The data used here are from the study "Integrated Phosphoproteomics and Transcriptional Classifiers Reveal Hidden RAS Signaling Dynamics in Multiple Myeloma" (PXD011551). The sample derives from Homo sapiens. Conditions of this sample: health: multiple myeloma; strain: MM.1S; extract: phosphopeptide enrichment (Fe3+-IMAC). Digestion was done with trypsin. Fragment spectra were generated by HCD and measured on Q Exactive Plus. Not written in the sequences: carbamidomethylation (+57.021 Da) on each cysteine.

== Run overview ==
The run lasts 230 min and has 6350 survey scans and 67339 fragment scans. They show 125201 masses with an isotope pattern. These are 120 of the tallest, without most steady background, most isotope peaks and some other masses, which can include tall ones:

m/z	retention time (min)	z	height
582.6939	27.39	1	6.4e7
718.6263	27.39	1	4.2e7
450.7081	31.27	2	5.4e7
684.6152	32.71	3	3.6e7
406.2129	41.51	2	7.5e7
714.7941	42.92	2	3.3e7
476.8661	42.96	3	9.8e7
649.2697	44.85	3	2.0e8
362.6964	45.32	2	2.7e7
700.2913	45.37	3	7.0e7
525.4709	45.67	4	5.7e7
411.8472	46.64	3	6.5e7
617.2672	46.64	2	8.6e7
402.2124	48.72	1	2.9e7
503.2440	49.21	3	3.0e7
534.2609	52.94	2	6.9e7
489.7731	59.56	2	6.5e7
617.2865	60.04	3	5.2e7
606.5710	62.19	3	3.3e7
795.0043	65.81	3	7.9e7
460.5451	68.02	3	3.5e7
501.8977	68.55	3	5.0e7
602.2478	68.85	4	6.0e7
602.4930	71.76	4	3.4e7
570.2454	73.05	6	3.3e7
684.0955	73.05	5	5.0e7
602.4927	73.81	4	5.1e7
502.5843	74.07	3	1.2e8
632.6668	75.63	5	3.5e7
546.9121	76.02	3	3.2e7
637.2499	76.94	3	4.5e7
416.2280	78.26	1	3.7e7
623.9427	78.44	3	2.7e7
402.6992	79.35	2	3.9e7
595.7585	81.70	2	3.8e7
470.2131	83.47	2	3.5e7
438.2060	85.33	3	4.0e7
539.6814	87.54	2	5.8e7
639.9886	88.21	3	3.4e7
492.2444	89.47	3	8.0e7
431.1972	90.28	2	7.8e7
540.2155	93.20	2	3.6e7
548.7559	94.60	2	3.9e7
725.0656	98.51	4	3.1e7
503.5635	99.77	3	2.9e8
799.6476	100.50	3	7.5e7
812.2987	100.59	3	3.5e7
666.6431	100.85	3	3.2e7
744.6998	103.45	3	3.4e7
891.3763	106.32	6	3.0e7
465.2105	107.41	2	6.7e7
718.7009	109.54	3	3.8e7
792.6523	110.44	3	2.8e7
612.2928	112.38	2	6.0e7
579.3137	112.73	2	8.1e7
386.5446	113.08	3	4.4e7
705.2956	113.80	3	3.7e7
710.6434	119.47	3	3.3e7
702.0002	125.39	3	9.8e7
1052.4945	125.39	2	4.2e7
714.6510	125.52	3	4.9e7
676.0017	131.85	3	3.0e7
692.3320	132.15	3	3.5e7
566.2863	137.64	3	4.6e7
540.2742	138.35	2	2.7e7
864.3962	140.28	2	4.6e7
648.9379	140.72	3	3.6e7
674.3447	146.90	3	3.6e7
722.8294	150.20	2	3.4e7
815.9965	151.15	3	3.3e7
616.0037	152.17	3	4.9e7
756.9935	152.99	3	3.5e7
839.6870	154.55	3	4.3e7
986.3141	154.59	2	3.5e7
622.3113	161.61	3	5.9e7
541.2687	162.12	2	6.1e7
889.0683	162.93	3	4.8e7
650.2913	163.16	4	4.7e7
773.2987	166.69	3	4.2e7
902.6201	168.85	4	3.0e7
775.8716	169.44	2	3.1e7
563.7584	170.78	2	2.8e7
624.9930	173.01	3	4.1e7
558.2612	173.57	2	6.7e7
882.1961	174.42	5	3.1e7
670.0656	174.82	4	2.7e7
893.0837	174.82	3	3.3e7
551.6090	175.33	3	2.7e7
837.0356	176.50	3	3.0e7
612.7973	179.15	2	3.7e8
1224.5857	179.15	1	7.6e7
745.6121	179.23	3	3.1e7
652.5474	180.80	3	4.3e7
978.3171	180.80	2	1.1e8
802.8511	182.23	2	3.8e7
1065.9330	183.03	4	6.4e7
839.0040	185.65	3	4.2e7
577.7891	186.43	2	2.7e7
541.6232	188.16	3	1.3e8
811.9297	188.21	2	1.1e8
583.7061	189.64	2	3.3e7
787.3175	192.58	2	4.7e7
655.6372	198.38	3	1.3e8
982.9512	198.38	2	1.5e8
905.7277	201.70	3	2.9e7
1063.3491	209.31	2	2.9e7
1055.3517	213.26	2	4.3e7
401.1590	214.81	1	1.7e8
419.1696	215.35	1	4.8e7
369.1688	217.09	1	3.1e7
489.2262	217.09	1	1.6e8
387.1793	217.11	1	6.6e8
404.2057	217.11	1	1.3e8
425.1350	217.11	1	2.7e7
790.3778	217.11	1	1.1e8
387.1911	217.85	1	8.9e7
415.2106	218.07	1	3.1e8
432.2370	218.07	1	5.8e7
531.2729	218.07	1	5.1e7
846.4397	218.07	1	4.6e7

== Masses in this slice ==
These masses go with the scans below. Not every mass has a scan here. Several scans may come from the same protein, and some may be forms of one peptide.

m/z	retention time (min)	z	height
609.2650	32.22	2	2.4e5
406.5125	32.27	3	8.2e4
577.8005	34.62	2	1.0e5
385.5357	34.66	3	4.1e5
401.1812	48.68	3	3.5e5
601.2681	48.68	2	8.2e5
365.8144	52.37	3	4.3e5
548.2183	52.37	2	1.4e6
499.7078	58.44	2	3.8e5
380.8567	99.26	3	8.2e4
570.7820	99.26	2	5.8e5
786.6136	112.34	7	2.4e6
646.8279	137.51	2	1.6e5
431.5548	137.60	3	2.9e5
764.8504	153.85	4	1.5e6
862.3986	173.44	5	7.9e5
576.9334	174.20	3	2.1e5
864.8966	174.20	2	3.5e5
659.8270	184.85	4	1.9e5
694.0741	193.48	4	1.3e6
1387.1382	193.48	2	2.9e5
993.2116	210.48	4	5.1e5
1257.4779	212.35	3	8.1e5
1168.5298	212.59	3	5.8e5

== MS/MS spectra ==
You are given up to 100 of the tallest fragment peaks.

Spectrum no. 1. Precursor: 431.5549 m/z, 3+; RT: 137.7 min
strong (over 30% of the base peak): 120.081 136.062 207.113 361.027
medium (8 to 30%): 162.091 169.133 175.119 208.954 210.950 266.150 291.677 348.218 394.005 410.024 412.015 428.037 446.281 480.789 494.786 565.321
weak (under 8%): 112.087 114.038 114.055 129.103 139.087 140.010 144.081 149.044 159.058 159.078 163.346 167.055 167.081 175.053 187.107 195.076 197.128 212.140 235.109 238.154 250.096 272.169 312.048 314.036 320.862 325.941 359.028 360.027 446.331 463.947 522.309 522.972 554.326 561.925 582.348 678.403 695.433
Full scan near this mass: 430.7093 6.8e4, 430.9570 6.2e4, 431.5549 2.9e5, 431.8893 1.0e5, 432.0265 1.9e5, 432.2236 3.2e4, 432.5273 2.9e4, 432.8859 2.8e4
Shortlist:
  SFS[Phospho]PVLGPRPR	99%
Source protein: Palmitoyltransferase ZDHHC8 (ZDHHC8, Q9ULC8)
Ion assignments: 175.119 is y1, 272.169 is y2, 582.348 is y5, 291.677 is y5++, 695.433 is y6, 348.218 is y6++, 446.281 is y8++, 235.109 is b2, 565.321 is y5-NH3, 678.403 is y6-NH3, 480.789 is y9-H3PO4++, 554.326 is y10-H3PO4++, 207.113 is a2, 112.087 is R-NH3 immonium, 120.081 is F immonium

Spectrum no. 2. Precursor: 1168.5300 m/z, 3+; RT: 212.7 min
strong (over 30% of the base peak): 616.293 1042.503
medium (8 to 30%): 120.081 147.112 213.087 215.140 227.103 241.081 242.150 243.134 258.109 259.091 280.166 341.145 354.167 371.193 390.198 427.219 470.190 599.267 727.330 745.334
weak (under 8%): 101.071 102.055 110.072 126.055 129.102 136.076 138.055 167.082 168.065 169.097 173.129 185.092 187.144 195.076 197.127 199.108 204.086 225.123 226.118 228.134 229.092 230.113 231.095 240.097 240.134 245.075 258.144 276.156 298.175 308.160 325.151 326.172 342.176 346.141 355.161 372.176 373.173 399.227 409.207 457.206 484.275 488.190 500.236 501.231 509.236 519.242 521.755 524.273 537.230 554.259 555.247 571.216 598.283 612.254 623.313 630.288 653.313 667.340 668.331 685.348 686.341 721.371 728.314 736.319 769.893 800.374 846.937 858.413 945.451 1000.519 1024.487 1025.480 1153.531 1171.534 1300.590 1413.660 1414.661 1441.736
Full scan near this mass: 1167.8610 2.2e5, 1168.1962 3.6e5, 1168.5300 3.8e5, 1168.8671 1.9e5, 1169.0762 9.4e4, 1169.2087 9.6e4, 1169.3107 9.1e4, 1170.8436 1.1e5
Shortlist:
  ETINNLDTS[Phospho]SSDFTILQEIEEPSLEPENEK selected as M+2	35%
  ETINNLDTSS[Phospho]SDFTILQEIEEPSLEPENEK selected as M+2	20%
  ETINNLDT[Phospho]SSSDFTILQEIEEPSLEPENEK selected as M+2	20%
  ETINNLDTSSS[Phospho]DFTILQEIEEPSLEPENEK selected as M+2	15%
Source protein: Scaffold attachment factor B1 (SAFB, Q15424)
Ion assignments, taking the likeliest candidate: 147.112 is y1, 276.156 is y2, 390.198 is y3, 519.242 is y4, 616.293 is y5, 745.334 is y6, 373.173 is y6++, 858.413 is y7, 945.451 is y8, 1042.503 is y9, 521.755 is y9++, 1171.534 is y10, 1300.590 is y11, 1413.660 is y12, 231.095 is b2, 685.348 is b6, 800.374 is b7, 129.102 is y1-H2O, 258.144 is y2-H2O, 501.231 is y4-H2O, 598.283 is y5-H2O, 599.267 is y5-NH3, 727.330 is y6-H2O, 728.314 is y6-NH3, 1024.487 is y9-H2O, 1025.480 is y9-NH3, 1153.531 is y10-H2O, 213.087 is b2-H2O, 326.172 is b3-H2O, 554.259 is b5-H2O, 555.247 is b5-NH3, 667.340 is b6-H2O, 668.331 is b6-NH3, 102.055 is a1, 167.082 is PS-H2O internal, 185.092 is PS internal, 187.144 is TI-CO internal, 197.127 is TI-H2O internal, 199.108 is EP-CO internal, 215.140 is TI internal, 225.123 is EI-H2O internal, 227.103 is EP internal, 228.134 is IN internal, 229.092 is NN internal, 230.113 is QE-CO internal, 240.097 is QE-H2O internal, 241.081 is EE-H2O internal, 242.150 is LQ internal, 243.134 is EI internal, 258.109 is QE internal, 259.091 is EE internal, 280.166 is PSL-H2O internal, 298.175 is PSL internal, 341.145 is PEN internal, 342.176 is INN internal, 354.167 is EIE-H2O internal, 371.193 is LQE internal, 372.176 is EIE internal, 427.219 is EPSL internal, 457.206 is NNLD internal, 470.190 is EPEN internal, 484.275 is ILQE internal, 500.236 is QEIE internal, 524.273 is PSLEP internal, 653.313 is PSLEPE internal, 101.071 is Q immonium, 120.081 is F immonium, 1414.661 is y12 isotope

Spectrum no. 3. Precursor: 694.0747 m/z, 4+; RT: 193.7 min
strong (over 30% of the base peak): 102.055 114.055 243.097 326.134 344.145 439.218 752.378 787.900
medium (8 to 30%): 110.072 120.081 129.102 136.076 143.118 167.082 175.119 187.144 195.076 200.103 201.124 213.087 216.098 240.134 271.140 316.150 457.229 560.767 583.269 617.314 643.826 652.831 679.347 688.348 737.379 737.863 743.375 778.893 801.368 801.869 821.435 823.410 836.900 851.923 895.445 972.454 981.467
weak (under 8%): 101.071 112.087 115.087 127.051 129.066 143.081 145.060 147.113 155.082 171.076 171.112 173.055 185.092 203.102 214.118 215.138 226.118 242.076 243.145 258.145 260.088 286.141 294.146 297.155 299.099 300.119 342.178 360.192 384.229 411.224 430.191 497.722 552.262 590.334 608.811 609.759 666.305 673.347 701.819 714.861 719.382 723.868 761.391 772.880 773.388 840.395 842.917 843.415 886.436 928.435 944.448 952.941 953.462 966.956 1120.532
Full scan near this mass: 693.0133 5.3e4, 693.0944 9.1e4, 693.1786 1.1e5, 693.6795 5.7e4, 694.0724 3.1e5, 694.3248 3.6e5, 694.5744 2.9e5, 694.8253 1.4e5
Shortlist:
  [Acetyl]-AETLSGLGDSGAAGAAALS[Phospho]SASSETGTRR	50%
  [Acetyl]-AETLSGLGDSGAAGAAALSS[Phospho]ASSETGTRR	25%
  [Acetyl]-AETLSGLGDSGAAGAAALSSAS[Phospho]SETGTRR	10%
  [Acetyl]-AETLSGLGDSGAAGAAALSSASS[Phospho]ETGTRR	10%
Source protein: Scaffold attachment factor B1 (SAFB, Q15424)
Ion assignments, taking the likeliest candidate: 175.119 is y1, 590.334 is y5, 719.382 is y6, 360.192 is y6++, 609.759 is y11++, 666.305 is y12++, 701.819 is y13++, 801.368 is y16++, 836.900 is y17++, 114.055 is b1, 243.097 is b2, 344.145 is b3, 457.229 is b4, 1120.532 is y11-H3PO4, 560.767 is y11-H3PO4++, 617.314 is y12-H3PO4++, 652.831 is y13-H3PO4++, 688.348 is y14-H3PO4++, 723.868 is y15-H3PO4++, 752.378 is y16-H3PO4++, 787.900 is y17-H3PO4++, 823.410 is y18-H3PO4++, 851.923 is y19-H3PO4++, 895.445 is y20-H3PO4++, 952.941 is y21-H3PO4++, 981.467 is y22-H3PO4++, 326.134 is b3-H2O, 439.218 is b4-H2O, 583.269 is b6-H2O, 316.150 is a3, 101.071 is GA-CO internal, 115.087 is AA-CO internal, 127.051 is SG-H2O internal, 129.066 is GA internal, 143.081 is AA internal, 143.118 is GL-CO internal, 145.060 is SG internal, 171.112 is GL internal, 173.055 is GD internal, 187.144 is TL-CO internal, 200.103 is GAA internal, 201.124 is LS internal, 214.118 is AAA internal, 215.138 is TL internal, 216.098 is SGA internal, 240.134 is LSG-H2O internal, 242.076 is GDS-H2O internal, 258.145 is LSG internal, 260.088 is GDS internal, 271.140 is AAGA internal, 286.141 is LGD internal, 102.055 is E immonium, 112.087 is R-NH3 immonium, 801.869 is y16++ isotope

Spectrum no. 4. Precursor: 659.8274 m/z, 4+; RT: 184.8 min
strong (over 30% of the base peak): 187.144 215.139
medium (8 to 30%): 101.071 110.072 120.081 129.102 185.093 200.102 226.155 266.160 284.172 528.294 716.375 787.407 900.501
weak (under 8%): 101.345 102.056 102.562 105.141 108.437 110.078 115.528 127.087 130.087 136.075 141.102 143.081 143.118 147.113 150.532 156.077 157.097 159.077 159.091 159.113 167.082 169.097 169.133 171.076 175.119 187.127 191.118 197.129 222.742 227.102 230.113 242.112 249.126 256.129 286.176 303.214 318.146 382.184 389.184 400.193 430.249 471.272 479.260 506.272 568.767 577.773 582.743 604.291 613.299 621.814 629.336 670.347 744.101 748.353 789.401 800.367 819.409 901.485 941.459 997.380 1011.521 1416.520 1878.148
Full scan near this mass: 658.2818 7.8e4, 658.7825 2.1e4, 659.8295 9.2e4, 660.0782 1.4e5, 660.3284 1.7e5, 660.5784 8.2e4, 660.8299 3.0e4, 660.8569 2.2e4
Shortlist:
  TLAPS[Phospho]PKSPGDFTSAAQLASTPFHK	40%
  TLAPSPKS[Phospho]PGDFTSAAQLASTPFHK	35%
  TLAPSPKSPGDFTS[Phospho]AAQLASTPFHK	10%
  TLAPSPKSPGDFT[Phospho]SAAQLASTPFHK	5%
Source protein: Mitotic checkpoint serine/threonine-protein kinase BUB1 (BUB1, O43683)
Ion assignments, taking the likeliest candidate: 147.113 is y1, 284.172 is y2, 528.294 is y4, 629.336 is y5, 716.375 is y6, 787.407 is y7, 900.501 is y8, 215.139 is b2, 286.176 is b3, 129.102 is y1-H2O, 130.087 is y1-NH3, 266.160 is y2-H2O, 1011.521 is y9-NH3, 506.272 is y9-NH3++, 197.129 is b2-H2O, 941.459 is b9-H2O, 187.144 is a2, 141.102 is AP-CO internal, 143.081 is AA internal, 157.097 is SP-CO internal, 159.077 is SA internal, 167.082 is SP-H2O internal, 169.097 is AP internal, 185.093 is SP internal, 200.102 is AQ internal, 226.155 is PK internal, 230.113 is SAA internal, 242.112 is SPG internal, 101.071 is Q immonium, 110.072 is H immonium, 120.081 is F immonium

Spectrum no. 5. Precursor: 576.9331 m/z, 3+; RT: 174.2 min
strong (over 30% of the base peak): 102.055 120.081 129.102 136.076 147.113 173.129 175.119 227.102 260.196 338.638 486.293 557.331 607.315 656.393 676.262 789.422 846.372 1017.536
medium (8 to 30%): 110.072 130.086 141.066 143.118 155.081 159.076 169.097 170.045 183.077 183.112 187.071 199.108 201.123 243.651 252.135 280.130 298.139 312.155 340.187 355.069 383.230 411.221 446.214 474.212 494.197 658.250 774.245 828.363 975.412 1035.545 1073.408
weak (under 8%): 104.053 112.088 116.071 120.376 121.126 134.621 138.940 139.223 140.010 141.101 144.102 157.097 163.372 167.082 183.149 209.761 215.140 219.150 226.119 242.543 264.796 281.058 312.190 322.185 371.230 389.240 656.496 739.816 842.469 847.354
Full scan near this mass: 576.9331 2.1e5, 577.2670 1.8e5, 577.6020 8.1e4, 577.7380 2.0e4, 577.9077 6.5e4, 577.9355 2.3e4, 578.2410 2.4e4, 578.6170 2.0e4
Shortlist:
  [Acetyl]-AS[Phospho]PGHSDLGEVAPEIK	98%
Source protein: Isoform 2 of Up-regulator of cell proliferation (URGCP, Q8TCY9-2)
Ion assignments: 147.113 is y1, 260.196 is y2, 389.240 is y3, 486.293 is y4, 243.651 is y4++, 557.331 is y5, 656.393 is y6, 842.469 is y8, 281.058 is b2, 774.245 is b7, 1073.408 is b10, 129.102 is y1-H2O, 130.086 is y1-NH3, 371.230 is y3-H2O, 183.077 is b2-H3PO4, 280.130 is b3-H3PO4, 474.212 is b5-H3PO4, 676.262 is b7-H3PO4, 338.638 is b7-H3PO4++, 846.372 is b9-H3PO4, 975.412 is b10-H3PO4, 298.139 is APE internal, 340.187 is PEI internal, 411.221 is APEI internal, 494.197 is PGHSD internal, 102.055 is E immonium, 110.072 is H immonium

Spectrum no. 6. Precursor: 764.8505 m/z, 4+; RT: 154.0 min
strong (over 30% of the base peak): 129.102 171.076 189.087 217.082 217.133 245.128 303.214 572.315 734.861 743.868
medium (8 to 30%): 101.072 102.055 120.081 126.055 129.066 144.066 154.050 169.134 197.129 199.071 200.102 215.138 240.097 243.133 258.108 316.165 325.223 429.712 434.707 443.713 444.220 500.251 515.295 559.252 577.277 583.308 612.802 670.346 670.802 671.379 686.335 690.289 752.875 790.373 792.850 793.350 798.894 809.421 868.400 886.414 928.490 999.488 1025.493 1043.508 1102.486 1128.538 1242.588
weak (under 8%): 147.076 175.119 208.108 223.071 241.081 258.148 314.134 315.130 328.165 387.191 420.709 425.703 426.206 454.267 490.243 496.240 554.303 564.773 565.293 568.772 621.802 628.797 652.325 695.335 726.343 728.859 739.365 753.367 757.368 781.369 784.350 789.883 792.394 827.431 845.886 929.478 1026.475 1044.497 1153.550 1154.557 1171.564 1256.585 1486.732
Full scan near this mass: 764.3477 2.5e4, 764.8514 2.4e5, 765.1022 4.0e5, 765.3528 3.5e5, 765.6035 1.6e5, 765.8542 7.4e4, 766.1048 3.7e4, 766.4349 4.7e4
Shortlist:
  SEPVKEESSELEQPFAQDTS[Phospho]SVGPDRK	55%
  SEPVKEESSELEQPFAQDTSS[Phospho]VGPDRK	35%
  SEPVKEESSELEQPFAQDT[Phospho]SSVGPDRK	10%
Source protein: Scaffold attachment factor B1 (SAFB, Q15424) (or a close relative)
Ion assignments, taking the likeliest candidate: 303.214 is y2, 515.295 is y4, 258.148 is y4++, 572.315 is y5, 671.379 is y6, 1026.475 is y9, 670.802 is y12++, 792.850 is y14++, 217.082 is b2, 314.134 is b3, 670.346 is b6, 886.414 is b8, 443.713 is b8++, 1102.486 is b10, 129.102 is y1-H2O, 554.303 is y5-H2O, 827.431 is y8-H3PO4, 928.490 is y9-H3PO4, 1043.508 is y10-H3PO4, 1171.564 is y11-H3PO4, 1242.588 is y12-H3PO4, 621.802 is y12-H3PO4++, 695.335 is y13-H3PO4++, 1486.732 is y14-H3PO4, 743.868 is y14-H3PO4++, 784.350 is y14-NH3++, 199.071 is b2-H2O, 652.325 is b6-H2O, 781.369 is b7-H2O, 868.400 is b8-H2O, 434.707 is b8-H2O++, 189.087 is a2, 169.134 is PV-CO internal, 197.129 is PV internal, 200.102 is AQ internal, 215.138 is EL-CO internal, 217.133 is PF-CO internal, 240.097 is EQ-H2O internal, 243.133 is EL internal, 245.128 is PF internal, 258.108 is EQ internal, 315.130 is AQD internal, 316.165 is PFA internal, 325.223 is PVK internal, 426.206 is GPDR internal, 454.267 is EPVK internal, 559.252 is PFAQD internal, 583.308 is PVKEE internal, 101.072 is Q immonium, 102.055 is E immonium, 120.081 is F immonium, 793.350 is y14++ isotope

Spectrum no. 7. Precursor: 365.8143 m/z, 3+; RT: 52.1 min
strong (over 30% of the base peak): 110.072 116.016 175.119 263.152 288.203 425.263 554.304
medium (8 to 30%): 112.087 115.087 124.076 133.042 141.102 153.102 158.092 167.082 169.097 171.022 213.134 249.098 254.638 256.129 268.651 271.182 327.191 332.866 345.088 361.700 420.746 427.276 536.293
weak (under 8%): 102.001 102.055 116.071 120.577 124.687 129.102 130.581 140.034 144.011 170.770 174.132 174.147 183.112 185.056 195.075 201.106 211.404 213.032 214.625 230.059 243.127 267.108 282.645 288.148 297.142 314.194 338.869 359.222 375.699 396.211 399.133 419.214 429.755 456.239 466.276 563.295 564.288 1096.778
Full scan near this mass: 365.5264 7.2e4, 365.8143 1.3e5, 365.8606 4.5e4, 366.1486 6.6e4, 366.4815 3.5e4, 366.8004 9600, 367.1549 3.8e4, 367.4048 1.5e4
Shortlist:
  CDS[Phospho]VEHLR	99%
Source protein: SH3 domain-binding protein 5-like (SH3BP5L, Q7L8J4)
Ion assignments: 175.119 is y1, 288.203 is y2, 425.263 is y3, 213.134 is y3++, 554.304 is y4, 327.191 is y5++, 158.092 is y1-NH3, 536.293 is y4-H2O, 268.651 is y4-H2O++, 361.700 is y6-H3PO4++, 419.214 is y7-H3PO4++, 345.088 is b3-H3PO4, 133.042 is a1, 249.098 is EH-H2O internal, 267.108 is EH internal, 102.055 is E immonium, 110.072 is H immonium, 112.087 is R-NH3 immonium

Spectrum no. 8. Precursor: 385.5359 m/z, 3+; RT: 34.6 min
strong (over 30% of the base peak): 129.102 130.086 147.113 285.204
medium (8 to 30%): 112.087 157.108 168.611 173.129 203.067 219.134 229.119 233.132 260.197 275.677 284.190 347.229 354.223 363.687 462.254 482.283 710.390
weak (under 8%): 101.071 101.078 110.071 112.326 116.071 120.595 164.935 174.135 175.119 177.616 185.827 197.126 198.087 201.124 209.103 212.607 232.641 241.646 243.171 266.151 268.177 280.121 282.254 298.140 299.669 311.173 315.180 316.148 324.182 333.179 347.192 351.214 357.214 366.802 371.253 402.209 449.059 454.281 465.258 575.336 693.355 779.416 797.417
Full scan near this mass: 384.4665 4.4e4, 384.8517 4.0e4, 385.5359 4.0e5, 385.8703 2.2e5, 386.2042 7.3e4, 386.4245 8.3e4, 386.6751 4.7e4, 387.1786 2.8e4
Shortlist:
  RKS[Phospho]QLDSLK	99%
Source protein: Phosphatidate phosphatase LPIN1 (LPIN1, Q14693)
Ion assignments: 147.113 is y1, 260.197 is y2, 347.229 is y3, 462.254 is y4, 575.336 is y5, 285.204 is b2, 129.102 is y1-H2O, 130.086 is y1-NH3, 243.171 is y2-NH3, 268.177 is b2-NH3, 354.223 is b3-H3PO4, 177.616 is b3-H3PO4++, 482.283 is b4-H3PO4, 241.646 is b4-H3PO4++, 710.390 is b6-H3PO4, 173.129 is SL-CO internal, 201.124 is SL internal, 203.067 is DS internal, 229.119 is LD internal, 298.140 is LDS-H2O internal, 316.148 is LDS internal, 101.071 is Q immonium, 112.087 is R-NH3 immonium, 174.135 is SL-CO internal isotope

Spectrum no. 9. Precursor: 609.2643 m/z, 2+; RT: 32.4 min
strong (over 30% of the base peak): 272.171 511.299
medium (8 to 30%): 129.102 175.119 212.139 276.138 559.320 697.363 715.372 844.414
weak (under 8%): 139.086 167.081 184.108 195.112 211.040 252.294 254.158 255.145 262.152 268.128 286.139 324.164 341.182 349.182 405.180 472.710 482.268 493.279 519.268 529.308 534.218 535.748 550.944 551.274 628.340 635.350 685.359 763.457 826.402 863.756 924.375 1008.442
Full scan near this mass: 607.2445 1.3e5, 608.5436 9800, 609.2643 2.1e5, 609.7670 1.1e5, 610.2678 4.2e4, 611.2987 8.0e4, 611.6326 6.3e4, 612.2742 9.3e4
Shortlist:
  M[Oxidation]KESS[Phospho]PLSSR	95%
  M[Oxidation]KES[Phospho]SPLSSR	5%
Source protein: Phosphatidate phosphatase LPIN1 (LPIN1, Q14693)
Ion assignments, taking the likeliest candidate: 175.119 is y1, 262.152 is y2, 349.182 is y3, 559.320 is y5, 535.748 is y9++, 276.138 is b2, 405.180 is b3, 628.340 is y6-H3PO4, 715.372 is y7-H3PO4, 844.414 is y8-H3PO4, 924.375 is y8-H2O, 212.139 is b2-CH4SO, 341.182 is b3-CH4SO

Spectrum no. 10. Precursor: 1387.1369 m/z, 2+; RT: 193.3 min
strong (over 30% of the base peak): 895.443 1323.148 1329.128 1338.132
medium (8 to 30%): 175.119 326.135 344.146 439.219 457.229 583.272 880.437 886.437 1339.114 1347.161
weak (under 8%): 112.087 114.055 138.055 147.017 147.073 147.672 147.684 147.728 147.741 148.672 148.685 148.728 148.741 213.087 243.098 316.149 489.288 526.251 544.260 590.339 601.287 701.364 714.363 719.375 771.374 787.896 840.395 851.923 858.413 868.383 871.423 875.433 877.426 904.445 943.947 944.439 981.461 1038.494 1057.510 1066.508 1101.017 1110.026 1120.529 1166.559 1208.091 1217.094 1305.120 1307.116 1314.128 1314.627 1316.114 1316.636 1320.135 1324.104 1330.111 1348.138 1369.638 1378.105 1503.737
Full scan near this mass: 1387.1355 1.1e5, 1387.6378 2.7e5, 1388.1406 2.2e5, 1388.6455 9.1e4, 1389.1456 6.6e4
Shortlist:
  [Acetyl]-AETLSGLGDSGAAGAAALSSASS[Phospho]ETGTRR	50%
  [Acetyl]-AETLSGLGDSGAAGAAALSSAS[Phospho]SETGTRR	35%
  [Acetyl]-AETLSGLGDSGAAGAAALSS[Phospho]ASSETGTRR	10%
Source protein: Scaffold attachment factor B1 (SAFB, Q15424)
Ion assignments, taking the likeliest candidate: 175.119 is y1, 489.288 is y4, 590.339 is y5, 719.375 is y6, 944.439 is y20++, 114.055 is b1, 243.098 is b2, 344.146 is b3, 457.229 is b4, 544.260 is b5, 601.287 is b6, 714.363 is b7, 701.364 is y6-H2O, 875.433 is y8-H3PO4, 1120.529 is y11-H3PO4, 1503.737 is y16-H3PO4, 787.896 is y17-H3PO4++, 851.923 is y19-H3PO4++, 895.443 is y20-H3PO4++, 981.461 is y22-H3PO4++, 1066.508 is y24-H3PO4++, 1110.026 is y25-H3PO4++, 1166.559 is y26-H3PO4++, 1217.094 is y27-H3PO4++, 326.135 is b3-H2O, 439.219 is b4-H2O, 526.251 is b5-H2O, 583.272 is b6-H2O, 316.149 is a3, 1338.132 is prec-H3PO4++, 112.087 is R-NH3 immonium

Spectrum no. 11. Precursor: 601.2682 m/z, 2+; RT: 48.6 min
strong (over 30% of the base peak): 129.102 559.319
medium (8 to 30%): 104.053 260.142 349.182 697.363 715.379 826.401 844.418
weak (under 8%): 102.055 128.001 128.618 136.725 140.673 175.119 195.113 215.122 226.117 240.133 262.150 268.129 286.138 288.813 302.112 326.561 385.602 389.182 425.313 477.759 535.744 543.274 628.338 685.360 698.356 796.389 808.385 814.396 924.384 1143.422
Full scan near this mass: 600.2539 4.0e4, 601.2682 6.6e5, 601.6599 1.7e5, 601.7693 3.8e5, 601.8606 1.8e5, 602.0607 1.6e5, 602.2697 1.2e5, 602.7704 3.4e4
Compared with scan 9, this peptide measures about 15.99 Da lighter. Recurring here: scan 9's y1, y2, y3, y5 and y9++. Shifted by that mass: scan 9's b2 to 260.142, b3 to 389.182.
Shortlist:
  MKESS[Phospho]PLSSR	95%
Source protein: Phosphatidate phosphatase LPIN1 (LPIN1, Q14693)
Ion assignments: 175.119 is y1, 262.150 is y2, 349.182 is y3, 559.319 is y5, 535.744 is y9++, 260.142 is b2, 389.182 is b3, 628.338 is y6-H3PO4, 844.418 is y8-H3PO4, 924.384 is y8-H2O, 102.055 is E immonium, 104.053 is M immonium

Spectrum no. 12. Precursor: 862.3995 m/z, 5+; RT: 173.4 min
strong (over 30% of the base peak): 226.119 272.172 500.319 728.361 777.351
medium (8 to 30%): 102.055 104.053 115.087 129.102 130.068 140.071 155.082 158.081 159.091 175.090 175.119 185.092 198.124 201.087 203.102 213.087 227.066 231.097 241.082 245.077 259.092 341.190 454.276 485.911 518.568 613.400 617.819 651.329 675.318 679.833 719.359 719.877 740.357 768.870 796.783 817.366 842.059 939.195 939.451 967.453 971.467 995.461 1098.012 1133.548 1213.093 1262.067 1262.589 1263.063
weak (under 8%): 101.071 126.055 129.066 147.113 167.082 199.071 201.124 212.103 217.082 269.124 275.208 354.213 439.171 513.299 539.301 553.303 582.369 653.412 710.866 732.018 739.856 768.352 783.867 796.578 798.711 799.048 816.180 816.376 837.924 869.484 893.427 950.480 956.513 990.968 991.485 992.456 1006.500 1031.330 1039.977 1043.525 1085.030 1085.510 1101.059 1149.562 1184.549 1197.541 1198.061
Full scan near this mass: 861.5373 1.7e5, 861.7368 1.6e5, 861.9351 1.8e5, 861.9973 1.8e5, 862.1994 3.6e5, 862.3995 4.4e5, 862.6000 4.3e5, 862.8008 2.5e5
Shortlist:
  ET[Phospho]PQGELRPEVVEDEVPRSPVAEEPGGGGSSSSEAKLS[Phospho]PR selected as M+2	50%
  ETPQGELRPEVVEDEVPRS[Phospho]PVAEEPGGGGSSSSEAKLS[Phospho]PR selected as M+2	40%
Source protein: SH3 domain-binding protein 5-like (SH3BP5L, Q7L8J4)
Ion assignments, taking the likeliest candidate: 175.119 is y1, 272.172 is y2, 439.171 is y3, 967.453 is y8, 777.351 is y16++, 518.568 is y16+++, 1039.977 is y21++, 341.190 is y3-H3PO4, 454.276 is y4-H3PO4, 582.369 is y5-H3PO4, 653.412 is y6-H3PO4, 869.484 is y8-H3PO4, 956.513 is y9-H3PO4, 651.329 is y14-H3PO4++, 679.833 is y15-H3PO4++, 728.361 is y16-H3PO4++, 768.352 is y16-H2O++, 213.087 is b2-H3PO4, 102.055 is a1, 212.103 is PGG internal, 269.124 is PGGG internal, 101.071 is Q immonium

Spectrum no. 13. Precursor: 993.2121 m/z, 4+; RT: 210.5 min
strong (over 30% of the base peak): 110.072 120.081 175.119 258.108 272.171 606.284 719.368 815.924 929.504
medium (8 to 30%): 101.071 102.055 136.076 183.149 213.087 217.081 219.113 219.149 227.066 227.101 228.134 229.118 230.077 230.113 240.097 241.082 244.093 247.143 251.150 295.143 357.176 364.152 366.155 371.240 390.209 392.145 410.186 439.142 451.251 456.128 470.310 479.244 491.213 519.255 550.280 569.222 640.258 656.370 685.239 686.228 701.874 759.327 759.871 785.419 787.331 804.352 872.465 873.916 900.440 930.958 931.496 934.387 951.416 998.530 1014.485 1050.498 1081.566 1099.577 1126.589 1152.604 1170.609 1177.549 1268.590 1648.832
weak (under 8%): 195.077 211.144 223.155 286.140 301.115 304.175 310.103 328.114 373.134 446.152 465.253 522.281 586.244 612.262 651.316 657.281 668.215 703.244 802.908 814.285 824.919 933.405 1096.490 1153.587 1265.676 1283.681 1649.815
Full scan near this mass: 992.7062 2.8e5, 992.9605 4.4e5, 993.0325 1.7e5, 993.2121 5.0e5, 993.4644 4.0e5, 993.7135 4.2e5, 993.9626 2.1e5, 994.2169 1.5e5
Shortlist:
  LGDNGEAFFVQETDNDQEVIPMHLATS[Phospho]PILSEGASR selected as M+2	95%
Source protein: Phosphatidate phosphatase LPIN1 (LPIN1, Q14693)
Ion assignments: 175.119 is y1, 390.209 is y4, 519.255 is y5, 606.284 is y6, 719.368 is y7, 929.504 is y9, 465.253 is y9++, 1268.590 is y12, 759.871 is y14++, 873.916 is y16++, 286.140 is b3, 586.244 is b6, 657.281 is b7, 804.352 is b8, 951.416 is b9, 1050.498 is b10, 998.530 is y10-H3PO4, 1099.577 is y11-H3PO4, 1170.609 is y12-H3PO4, 1648.832 is y16-H3PO4, 824.919 is y16-H3PO4++, 569.222 is b6-NH3, 640.258 is b7-NH3, 787.331 is b8-NH3, 933.405 is b9-H2O, 934.387 is b9-NH3, 183.149 is IP-CO internal, 211.144 is IP internal, 217.081 is TD internal, 219.113 is AF internal, 219.149 is FV-CO internal, 223.155 is HL-CO internal, 228.134 is VQ internal, 229.118 is EV internal, 230.077 is DN internal, 230.113 is QE-CO internal, 240.097 is QE-H2O internal, 244.093 is DQ internal, 247.143 is FV internal, 251.150 is HL internal, 258.108 is QE internal, 295.143 is FF internal, 301.115 is NGE internal, 357.176 is VQE internal, 373.134 is DQE internal, 446.152 is TDND internal, 479.244 is IPMH internal, 550.280 is PMHLA internal, 101.071 is Q immonium, 102.055 is E immonium, 110.072 is H immonium, 120.081 is F immonium

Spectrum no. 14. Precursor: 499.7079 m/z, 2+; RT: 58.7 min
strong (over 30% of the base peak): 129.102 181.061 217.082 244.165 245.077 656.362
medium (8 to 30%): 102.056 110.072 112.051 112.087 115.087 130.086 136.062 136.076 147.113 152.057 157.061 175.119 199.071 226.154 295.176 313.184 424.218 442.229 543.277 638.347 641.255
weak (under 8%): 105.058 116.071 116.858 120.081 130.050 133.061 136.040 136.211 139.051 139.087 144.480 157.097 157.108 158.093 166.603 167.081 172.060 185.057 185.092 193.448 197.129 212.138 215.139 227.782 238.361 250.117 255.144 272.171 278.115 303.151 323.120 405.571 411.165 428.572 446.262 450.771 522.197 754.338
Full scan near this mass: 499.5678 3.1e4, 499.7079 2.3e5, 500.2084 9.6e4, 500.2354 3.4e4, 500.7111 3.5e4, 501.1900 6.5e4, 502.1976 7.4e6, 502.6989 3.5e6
Shortlist:
  DELTES[Phospho]PK	99%
Source protein: SERPINE1 mRNA-binding protein 1 (SERBP1, Q8NC51)
Ion assignments: 147.113 is y1, 244.165 is y2, 411.165 is y3, 641.255 is y5, 754.338 is y6, 245.077 is b2, 129.102 is y1-H2O, 130.086 is y1-NH3, 226.154 is y2-H2O, 313.184 is y3-H3PO4, 442.229 is y4-H3PO4, 522.197 is y4-H2O, 543.277 is y5-H3PO4, 656.362 is y6-H3PO4, 217.082 is a2, 197.129 is LT-H2O internal, 215.139 is LT internal, 102.056 is E immonium

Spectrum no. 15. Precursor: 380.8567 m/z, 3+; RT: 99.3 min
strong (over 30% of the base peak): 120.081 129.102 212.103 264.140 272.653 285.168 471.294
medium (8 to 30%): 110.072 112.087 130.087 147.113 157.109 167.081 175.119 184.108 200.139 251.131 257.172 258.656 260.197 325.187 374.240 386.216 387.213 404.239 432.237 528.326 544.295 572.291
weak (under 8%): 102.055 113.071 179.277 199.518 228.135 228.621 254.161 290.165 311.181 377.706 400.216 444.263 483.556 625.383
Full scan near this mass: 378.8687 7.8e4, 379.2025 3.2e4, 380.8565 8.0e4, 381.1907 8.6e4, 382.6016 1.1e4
Shortlist:
  RQFS[Phospho]APNLK	99%
Source protein: Isoform 3 of Kinesin-like protein KIF1B (KIF1B, O60333-3)
Ion assignments: 147.113 is y1, 260.197 is y2, 374.240 is y3, 471.294 is y4, 285.168 is b2, 432.237 is b3, 129.102 is y1-H2O, 130.087 is y1-NH3, 251.131 is b4-H3PO4++, 572.291 is b5-H3PO4, 257.172 is a2, 404.239 is a3, 184.108 is PN-CO internal, 200.139 is NL-CO internal, 212.103 is PN internal, 228.135 is NL internal, 325.187 is PNL internal, 112.087 is R-NH3 immonium, 120.081 is F immonium

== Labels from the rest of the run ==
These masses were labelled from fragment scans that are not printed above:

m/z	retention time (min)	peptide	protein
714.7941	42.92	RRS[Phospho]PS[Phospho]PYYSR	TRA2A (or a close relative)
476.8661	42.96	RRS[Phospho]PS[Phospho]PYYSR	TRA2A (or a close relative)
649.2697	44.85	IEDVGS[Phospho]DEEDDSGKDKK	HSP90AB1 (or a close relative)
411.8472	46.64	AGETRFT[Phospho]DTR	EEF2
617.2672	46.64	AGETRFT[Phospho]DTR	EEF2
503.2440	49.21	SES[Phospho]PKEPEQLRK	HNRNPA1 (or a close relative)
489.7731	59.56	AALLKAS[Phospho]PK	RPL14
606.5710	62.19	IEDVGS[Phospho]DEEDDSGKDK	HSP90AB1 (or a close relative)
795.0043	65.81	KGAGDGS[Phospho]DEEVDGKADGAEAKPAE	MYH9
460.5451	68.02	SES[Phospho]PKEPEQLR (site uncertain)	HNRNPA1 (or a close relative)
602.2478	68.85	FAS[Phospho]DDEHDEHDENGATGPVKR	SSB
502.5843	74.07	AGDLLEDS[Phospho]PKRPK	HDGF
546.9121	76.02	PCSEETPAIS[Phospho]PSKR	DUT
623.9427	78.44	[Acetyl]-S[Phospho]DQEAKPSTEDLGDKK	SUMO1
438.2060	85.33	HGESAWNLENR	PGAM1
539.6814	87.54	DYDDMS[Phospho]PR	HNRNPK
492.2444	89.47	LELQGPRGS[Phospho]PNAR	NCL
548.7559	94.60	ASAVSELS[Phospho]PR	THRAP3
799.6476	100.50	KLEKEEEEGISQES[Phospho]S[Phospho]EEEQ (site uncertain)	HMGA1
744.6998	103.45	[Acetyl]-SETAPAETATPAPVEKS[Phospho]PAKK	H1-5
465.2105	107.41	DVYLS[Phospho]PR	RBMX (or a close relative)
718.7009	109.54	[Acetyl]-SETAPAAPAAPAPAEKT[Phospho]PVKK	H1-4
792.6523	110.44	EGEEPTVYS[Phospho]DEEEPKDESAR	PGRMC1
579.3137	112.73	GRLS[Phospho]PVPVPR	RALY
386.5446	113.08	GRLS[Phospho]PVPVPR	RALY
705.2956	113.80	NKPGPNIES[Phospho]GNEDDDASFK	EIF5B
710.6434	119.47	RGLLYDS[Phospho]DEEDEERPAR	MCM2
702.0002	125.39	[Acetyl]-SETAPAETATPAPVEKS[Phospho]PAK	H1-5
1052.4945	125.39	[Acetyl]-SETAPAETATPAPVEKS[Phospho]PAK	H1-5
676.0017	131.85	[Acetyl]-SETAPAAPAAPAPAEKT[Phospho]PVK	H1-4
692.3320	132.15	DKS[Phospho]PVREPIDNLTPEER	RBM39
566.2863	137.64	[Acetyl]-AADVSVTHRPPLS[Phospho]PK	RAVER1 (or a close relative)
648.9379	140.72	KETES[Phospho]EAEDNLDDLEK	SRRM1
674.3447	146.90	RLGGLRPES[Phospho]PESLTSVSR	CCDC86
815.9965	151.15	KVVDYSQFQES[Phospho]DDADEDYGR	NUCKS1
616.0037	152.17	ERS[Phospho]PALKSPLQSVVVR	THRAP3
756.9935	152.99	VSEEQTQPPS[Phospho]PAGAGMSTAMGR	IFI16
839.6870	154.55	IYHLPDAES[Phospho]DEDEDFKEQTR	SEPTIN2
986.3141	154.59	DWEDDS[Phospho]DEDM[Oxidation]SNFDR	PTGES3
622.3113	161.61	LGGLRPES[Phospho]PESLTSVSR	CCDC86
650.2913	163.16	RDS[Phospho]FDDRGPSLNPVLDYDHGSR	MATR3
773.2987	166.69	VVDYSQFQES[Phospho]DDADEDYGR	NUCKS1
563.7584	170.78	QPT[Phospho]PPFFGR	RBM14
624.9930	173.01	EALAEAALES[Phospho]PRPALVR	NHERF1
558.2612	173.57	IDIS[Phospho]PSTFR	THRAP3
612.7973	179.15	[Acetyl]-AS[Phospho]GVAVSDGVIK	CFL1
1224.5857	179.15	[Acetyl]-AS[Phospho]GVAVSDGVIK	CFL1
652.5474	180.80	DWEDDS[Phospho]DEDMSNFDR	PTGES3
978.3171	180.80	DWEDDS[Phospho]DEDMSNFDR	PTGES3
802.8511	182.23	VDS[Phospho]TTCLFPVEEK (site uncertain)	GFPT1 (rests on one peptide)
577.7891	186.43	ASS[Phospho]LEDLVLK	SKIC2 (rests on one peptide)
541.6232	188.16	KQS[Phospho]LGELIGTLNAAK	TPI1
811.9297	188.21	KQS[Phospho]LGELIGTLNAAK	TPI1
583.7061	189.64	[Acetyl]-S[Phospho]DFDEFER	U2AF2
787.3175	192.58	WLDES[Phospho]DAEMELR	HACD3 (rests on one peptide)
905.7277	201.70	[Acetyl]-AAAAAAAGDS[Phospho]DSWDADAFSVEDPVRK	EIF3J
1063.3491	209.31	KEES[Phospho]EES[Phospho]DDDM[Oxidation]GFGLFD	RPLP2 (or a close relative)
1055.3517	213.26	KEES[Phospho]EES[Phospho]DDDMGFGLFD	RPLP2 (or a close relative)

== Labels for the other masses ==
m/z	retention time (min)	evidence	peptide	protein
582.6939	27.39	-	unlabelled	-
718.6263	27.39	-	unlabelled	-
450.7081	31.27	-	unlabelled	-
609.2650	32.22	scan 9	M[Oxidation]KESS[Phospho]PLSSR (site uncertain)	LPIN1
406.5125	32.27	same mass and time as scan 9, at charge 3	M[Oxidation]KESS[Phospho]PLSSR (site uncertain)	LPIN1
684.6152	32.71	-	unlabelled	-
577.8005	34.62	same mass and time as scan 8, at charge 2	RKS[Phospho]QLDSLK	LPIN1
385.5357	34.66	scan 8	RKS[Phospho]QLDSLK	LPIN1
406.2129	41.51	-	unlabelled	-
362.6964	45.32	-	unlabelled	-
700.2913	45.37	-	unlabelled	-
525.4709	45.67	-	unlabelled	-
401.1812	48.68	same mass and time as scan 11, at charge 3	MKESS[Phospho]PLSSR	LPIN1
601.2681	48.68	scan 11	MKESS[Phospho]PLSSR	LPIN1
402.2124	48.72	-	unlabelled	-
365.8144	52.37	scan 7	CDS[Phospho]VEHLR	SH3BP5L
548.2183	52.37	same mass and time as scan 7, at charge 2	CDS[Phospho]VEHLR	SH3BP5L
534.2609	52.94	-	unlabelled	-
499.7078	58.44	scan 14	DELTES[Phospho]PK	SERBP1
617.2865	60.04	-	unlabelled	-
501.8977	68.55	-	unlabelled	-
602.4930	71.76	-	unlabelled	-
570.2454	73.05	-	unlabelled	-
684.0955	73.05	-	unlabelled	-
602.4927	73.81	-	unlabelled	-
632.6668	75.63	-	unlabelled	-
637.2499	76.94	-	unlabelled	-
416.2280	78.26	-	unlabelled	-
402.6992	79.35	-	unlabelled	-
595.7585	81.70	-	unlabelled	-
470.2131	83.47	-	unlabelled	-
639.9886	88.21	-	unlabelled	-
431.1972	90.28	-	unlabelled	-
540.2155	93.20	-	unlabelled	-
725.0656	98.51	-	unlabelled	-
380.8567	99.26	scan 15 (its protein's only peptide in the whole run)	RQFS[Phospho]APNLK	KIF1B (rests on one peptide)
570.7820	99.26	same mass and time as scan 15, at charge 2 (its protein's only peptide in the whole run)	RQFS[Phospho]APNLK	KIF1B (rests on one peptide)
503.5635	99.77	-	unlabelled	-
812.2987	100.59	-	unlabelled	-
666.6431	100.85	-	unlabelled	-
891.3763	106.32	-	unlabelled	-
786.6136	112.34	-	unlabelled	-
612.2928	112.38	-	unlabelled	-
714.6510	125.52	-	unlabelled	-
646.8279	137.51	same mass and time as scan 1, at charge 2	SFS[Phospho]PVLGPRPR	ZDHHC8
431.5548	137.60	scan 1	SFS[Phospho]PVLGPRPR	ZDHHC8
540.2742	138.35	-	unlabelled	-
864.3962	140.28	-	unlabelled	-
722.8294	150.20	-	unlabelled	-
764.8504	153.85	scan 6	SEPVKEESSELEQPFAQDTS[Phospho]SVGPDRK (site uncertain)	SAFB (or a close relative)
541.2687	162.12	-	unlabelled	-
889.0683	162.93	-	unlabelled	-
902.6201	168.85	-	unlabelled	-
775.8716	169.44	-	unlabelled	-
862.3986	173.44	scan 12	ET[Phospho]PQGELRPEVVEDEVPRSPVAEEPGGGGSSSSEAKLS[Phospho]PR selected as M+2 (site uncertain)	SH3BP5L
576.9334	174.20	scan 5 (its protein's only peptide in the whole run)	[Acetyl]-AS[Phospho]PGHSDLGEVAPEIK	URGCP (rests on one peptide)
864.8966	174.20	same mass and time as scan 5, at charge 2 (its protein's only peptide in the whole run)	[Acetyl]-AS[Phospho]PGHSDLGEVAPEIK	URGCP (rests on one peptide)
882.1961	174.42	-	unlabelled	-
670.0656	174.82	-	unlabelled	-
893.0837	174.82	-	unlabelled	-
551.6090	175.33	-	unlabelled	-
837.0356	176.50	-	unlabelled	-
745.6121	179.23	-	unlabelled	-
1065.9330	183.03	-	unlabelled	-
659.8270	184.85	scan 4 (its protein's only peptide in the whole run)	TLAPS[Phospho]PKSPGDFTSAAQLASTPFHK (site uncertain)	BUB1 (rests on one peptide)
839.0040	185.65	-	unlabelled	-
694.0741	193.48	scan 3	[Acetyl]-AETLSGLGDSGAAGAAALS[Phospho]SASSETGTRR (site uncertain)	SAFB
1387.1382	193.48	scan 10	[Acetyl]-AETLSGLGDSGAAGAAALSSASS[Phospho]ETGTRR (site uncertain)	SAFB
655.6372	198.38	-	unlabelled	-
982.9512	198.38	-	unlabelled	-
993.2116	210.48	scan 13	LGDNGEAFFVQETDNDQEVIPMHLATS[Phospho]PILSEGASR selected as M+2	LPIN1
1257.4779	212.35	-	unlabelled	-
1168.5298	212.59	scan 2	ETINNLDTS[Phospho]SSDFTILQEIEEPSLEPENEK selected as M+2 (site uncertain)	SAFB
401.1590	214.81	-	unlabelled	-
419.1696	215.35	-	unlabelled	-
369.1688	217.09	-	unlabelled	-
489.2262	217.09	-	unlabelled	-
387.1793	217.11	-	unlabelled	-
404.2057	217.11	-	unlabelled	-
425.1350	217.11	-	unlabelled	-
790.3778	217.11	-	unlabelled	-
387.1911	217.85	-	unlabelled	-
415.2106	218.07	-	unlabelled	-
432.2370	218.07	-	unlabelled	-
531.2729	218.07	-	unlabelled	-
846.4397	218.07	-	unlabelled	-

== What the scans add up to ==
- Scans 2, 3, 6 and 10: 3 peptides of Scaffold attachment factor B1 (SAFB, Q15424). These scans cover residues 2-30, 187-216 and 227-253 of its 915 residues. 1 of the peptides could also come from a close relative.
- Scans 7 and 12: 2 peptides of SH3 domain-binding protein 5-like (SH3BP5L, Q7L8J4). These scans cover residues 12-51 and 348-355 of its 393 residues.
- Scans 8, 9, 11 and 13: 3 peptides of Phosphatidate phosphatase LPIN1 (LPIN1, Q14693). These scans cover residues 80-115, 160-168 and 290-299 of its 890 residues.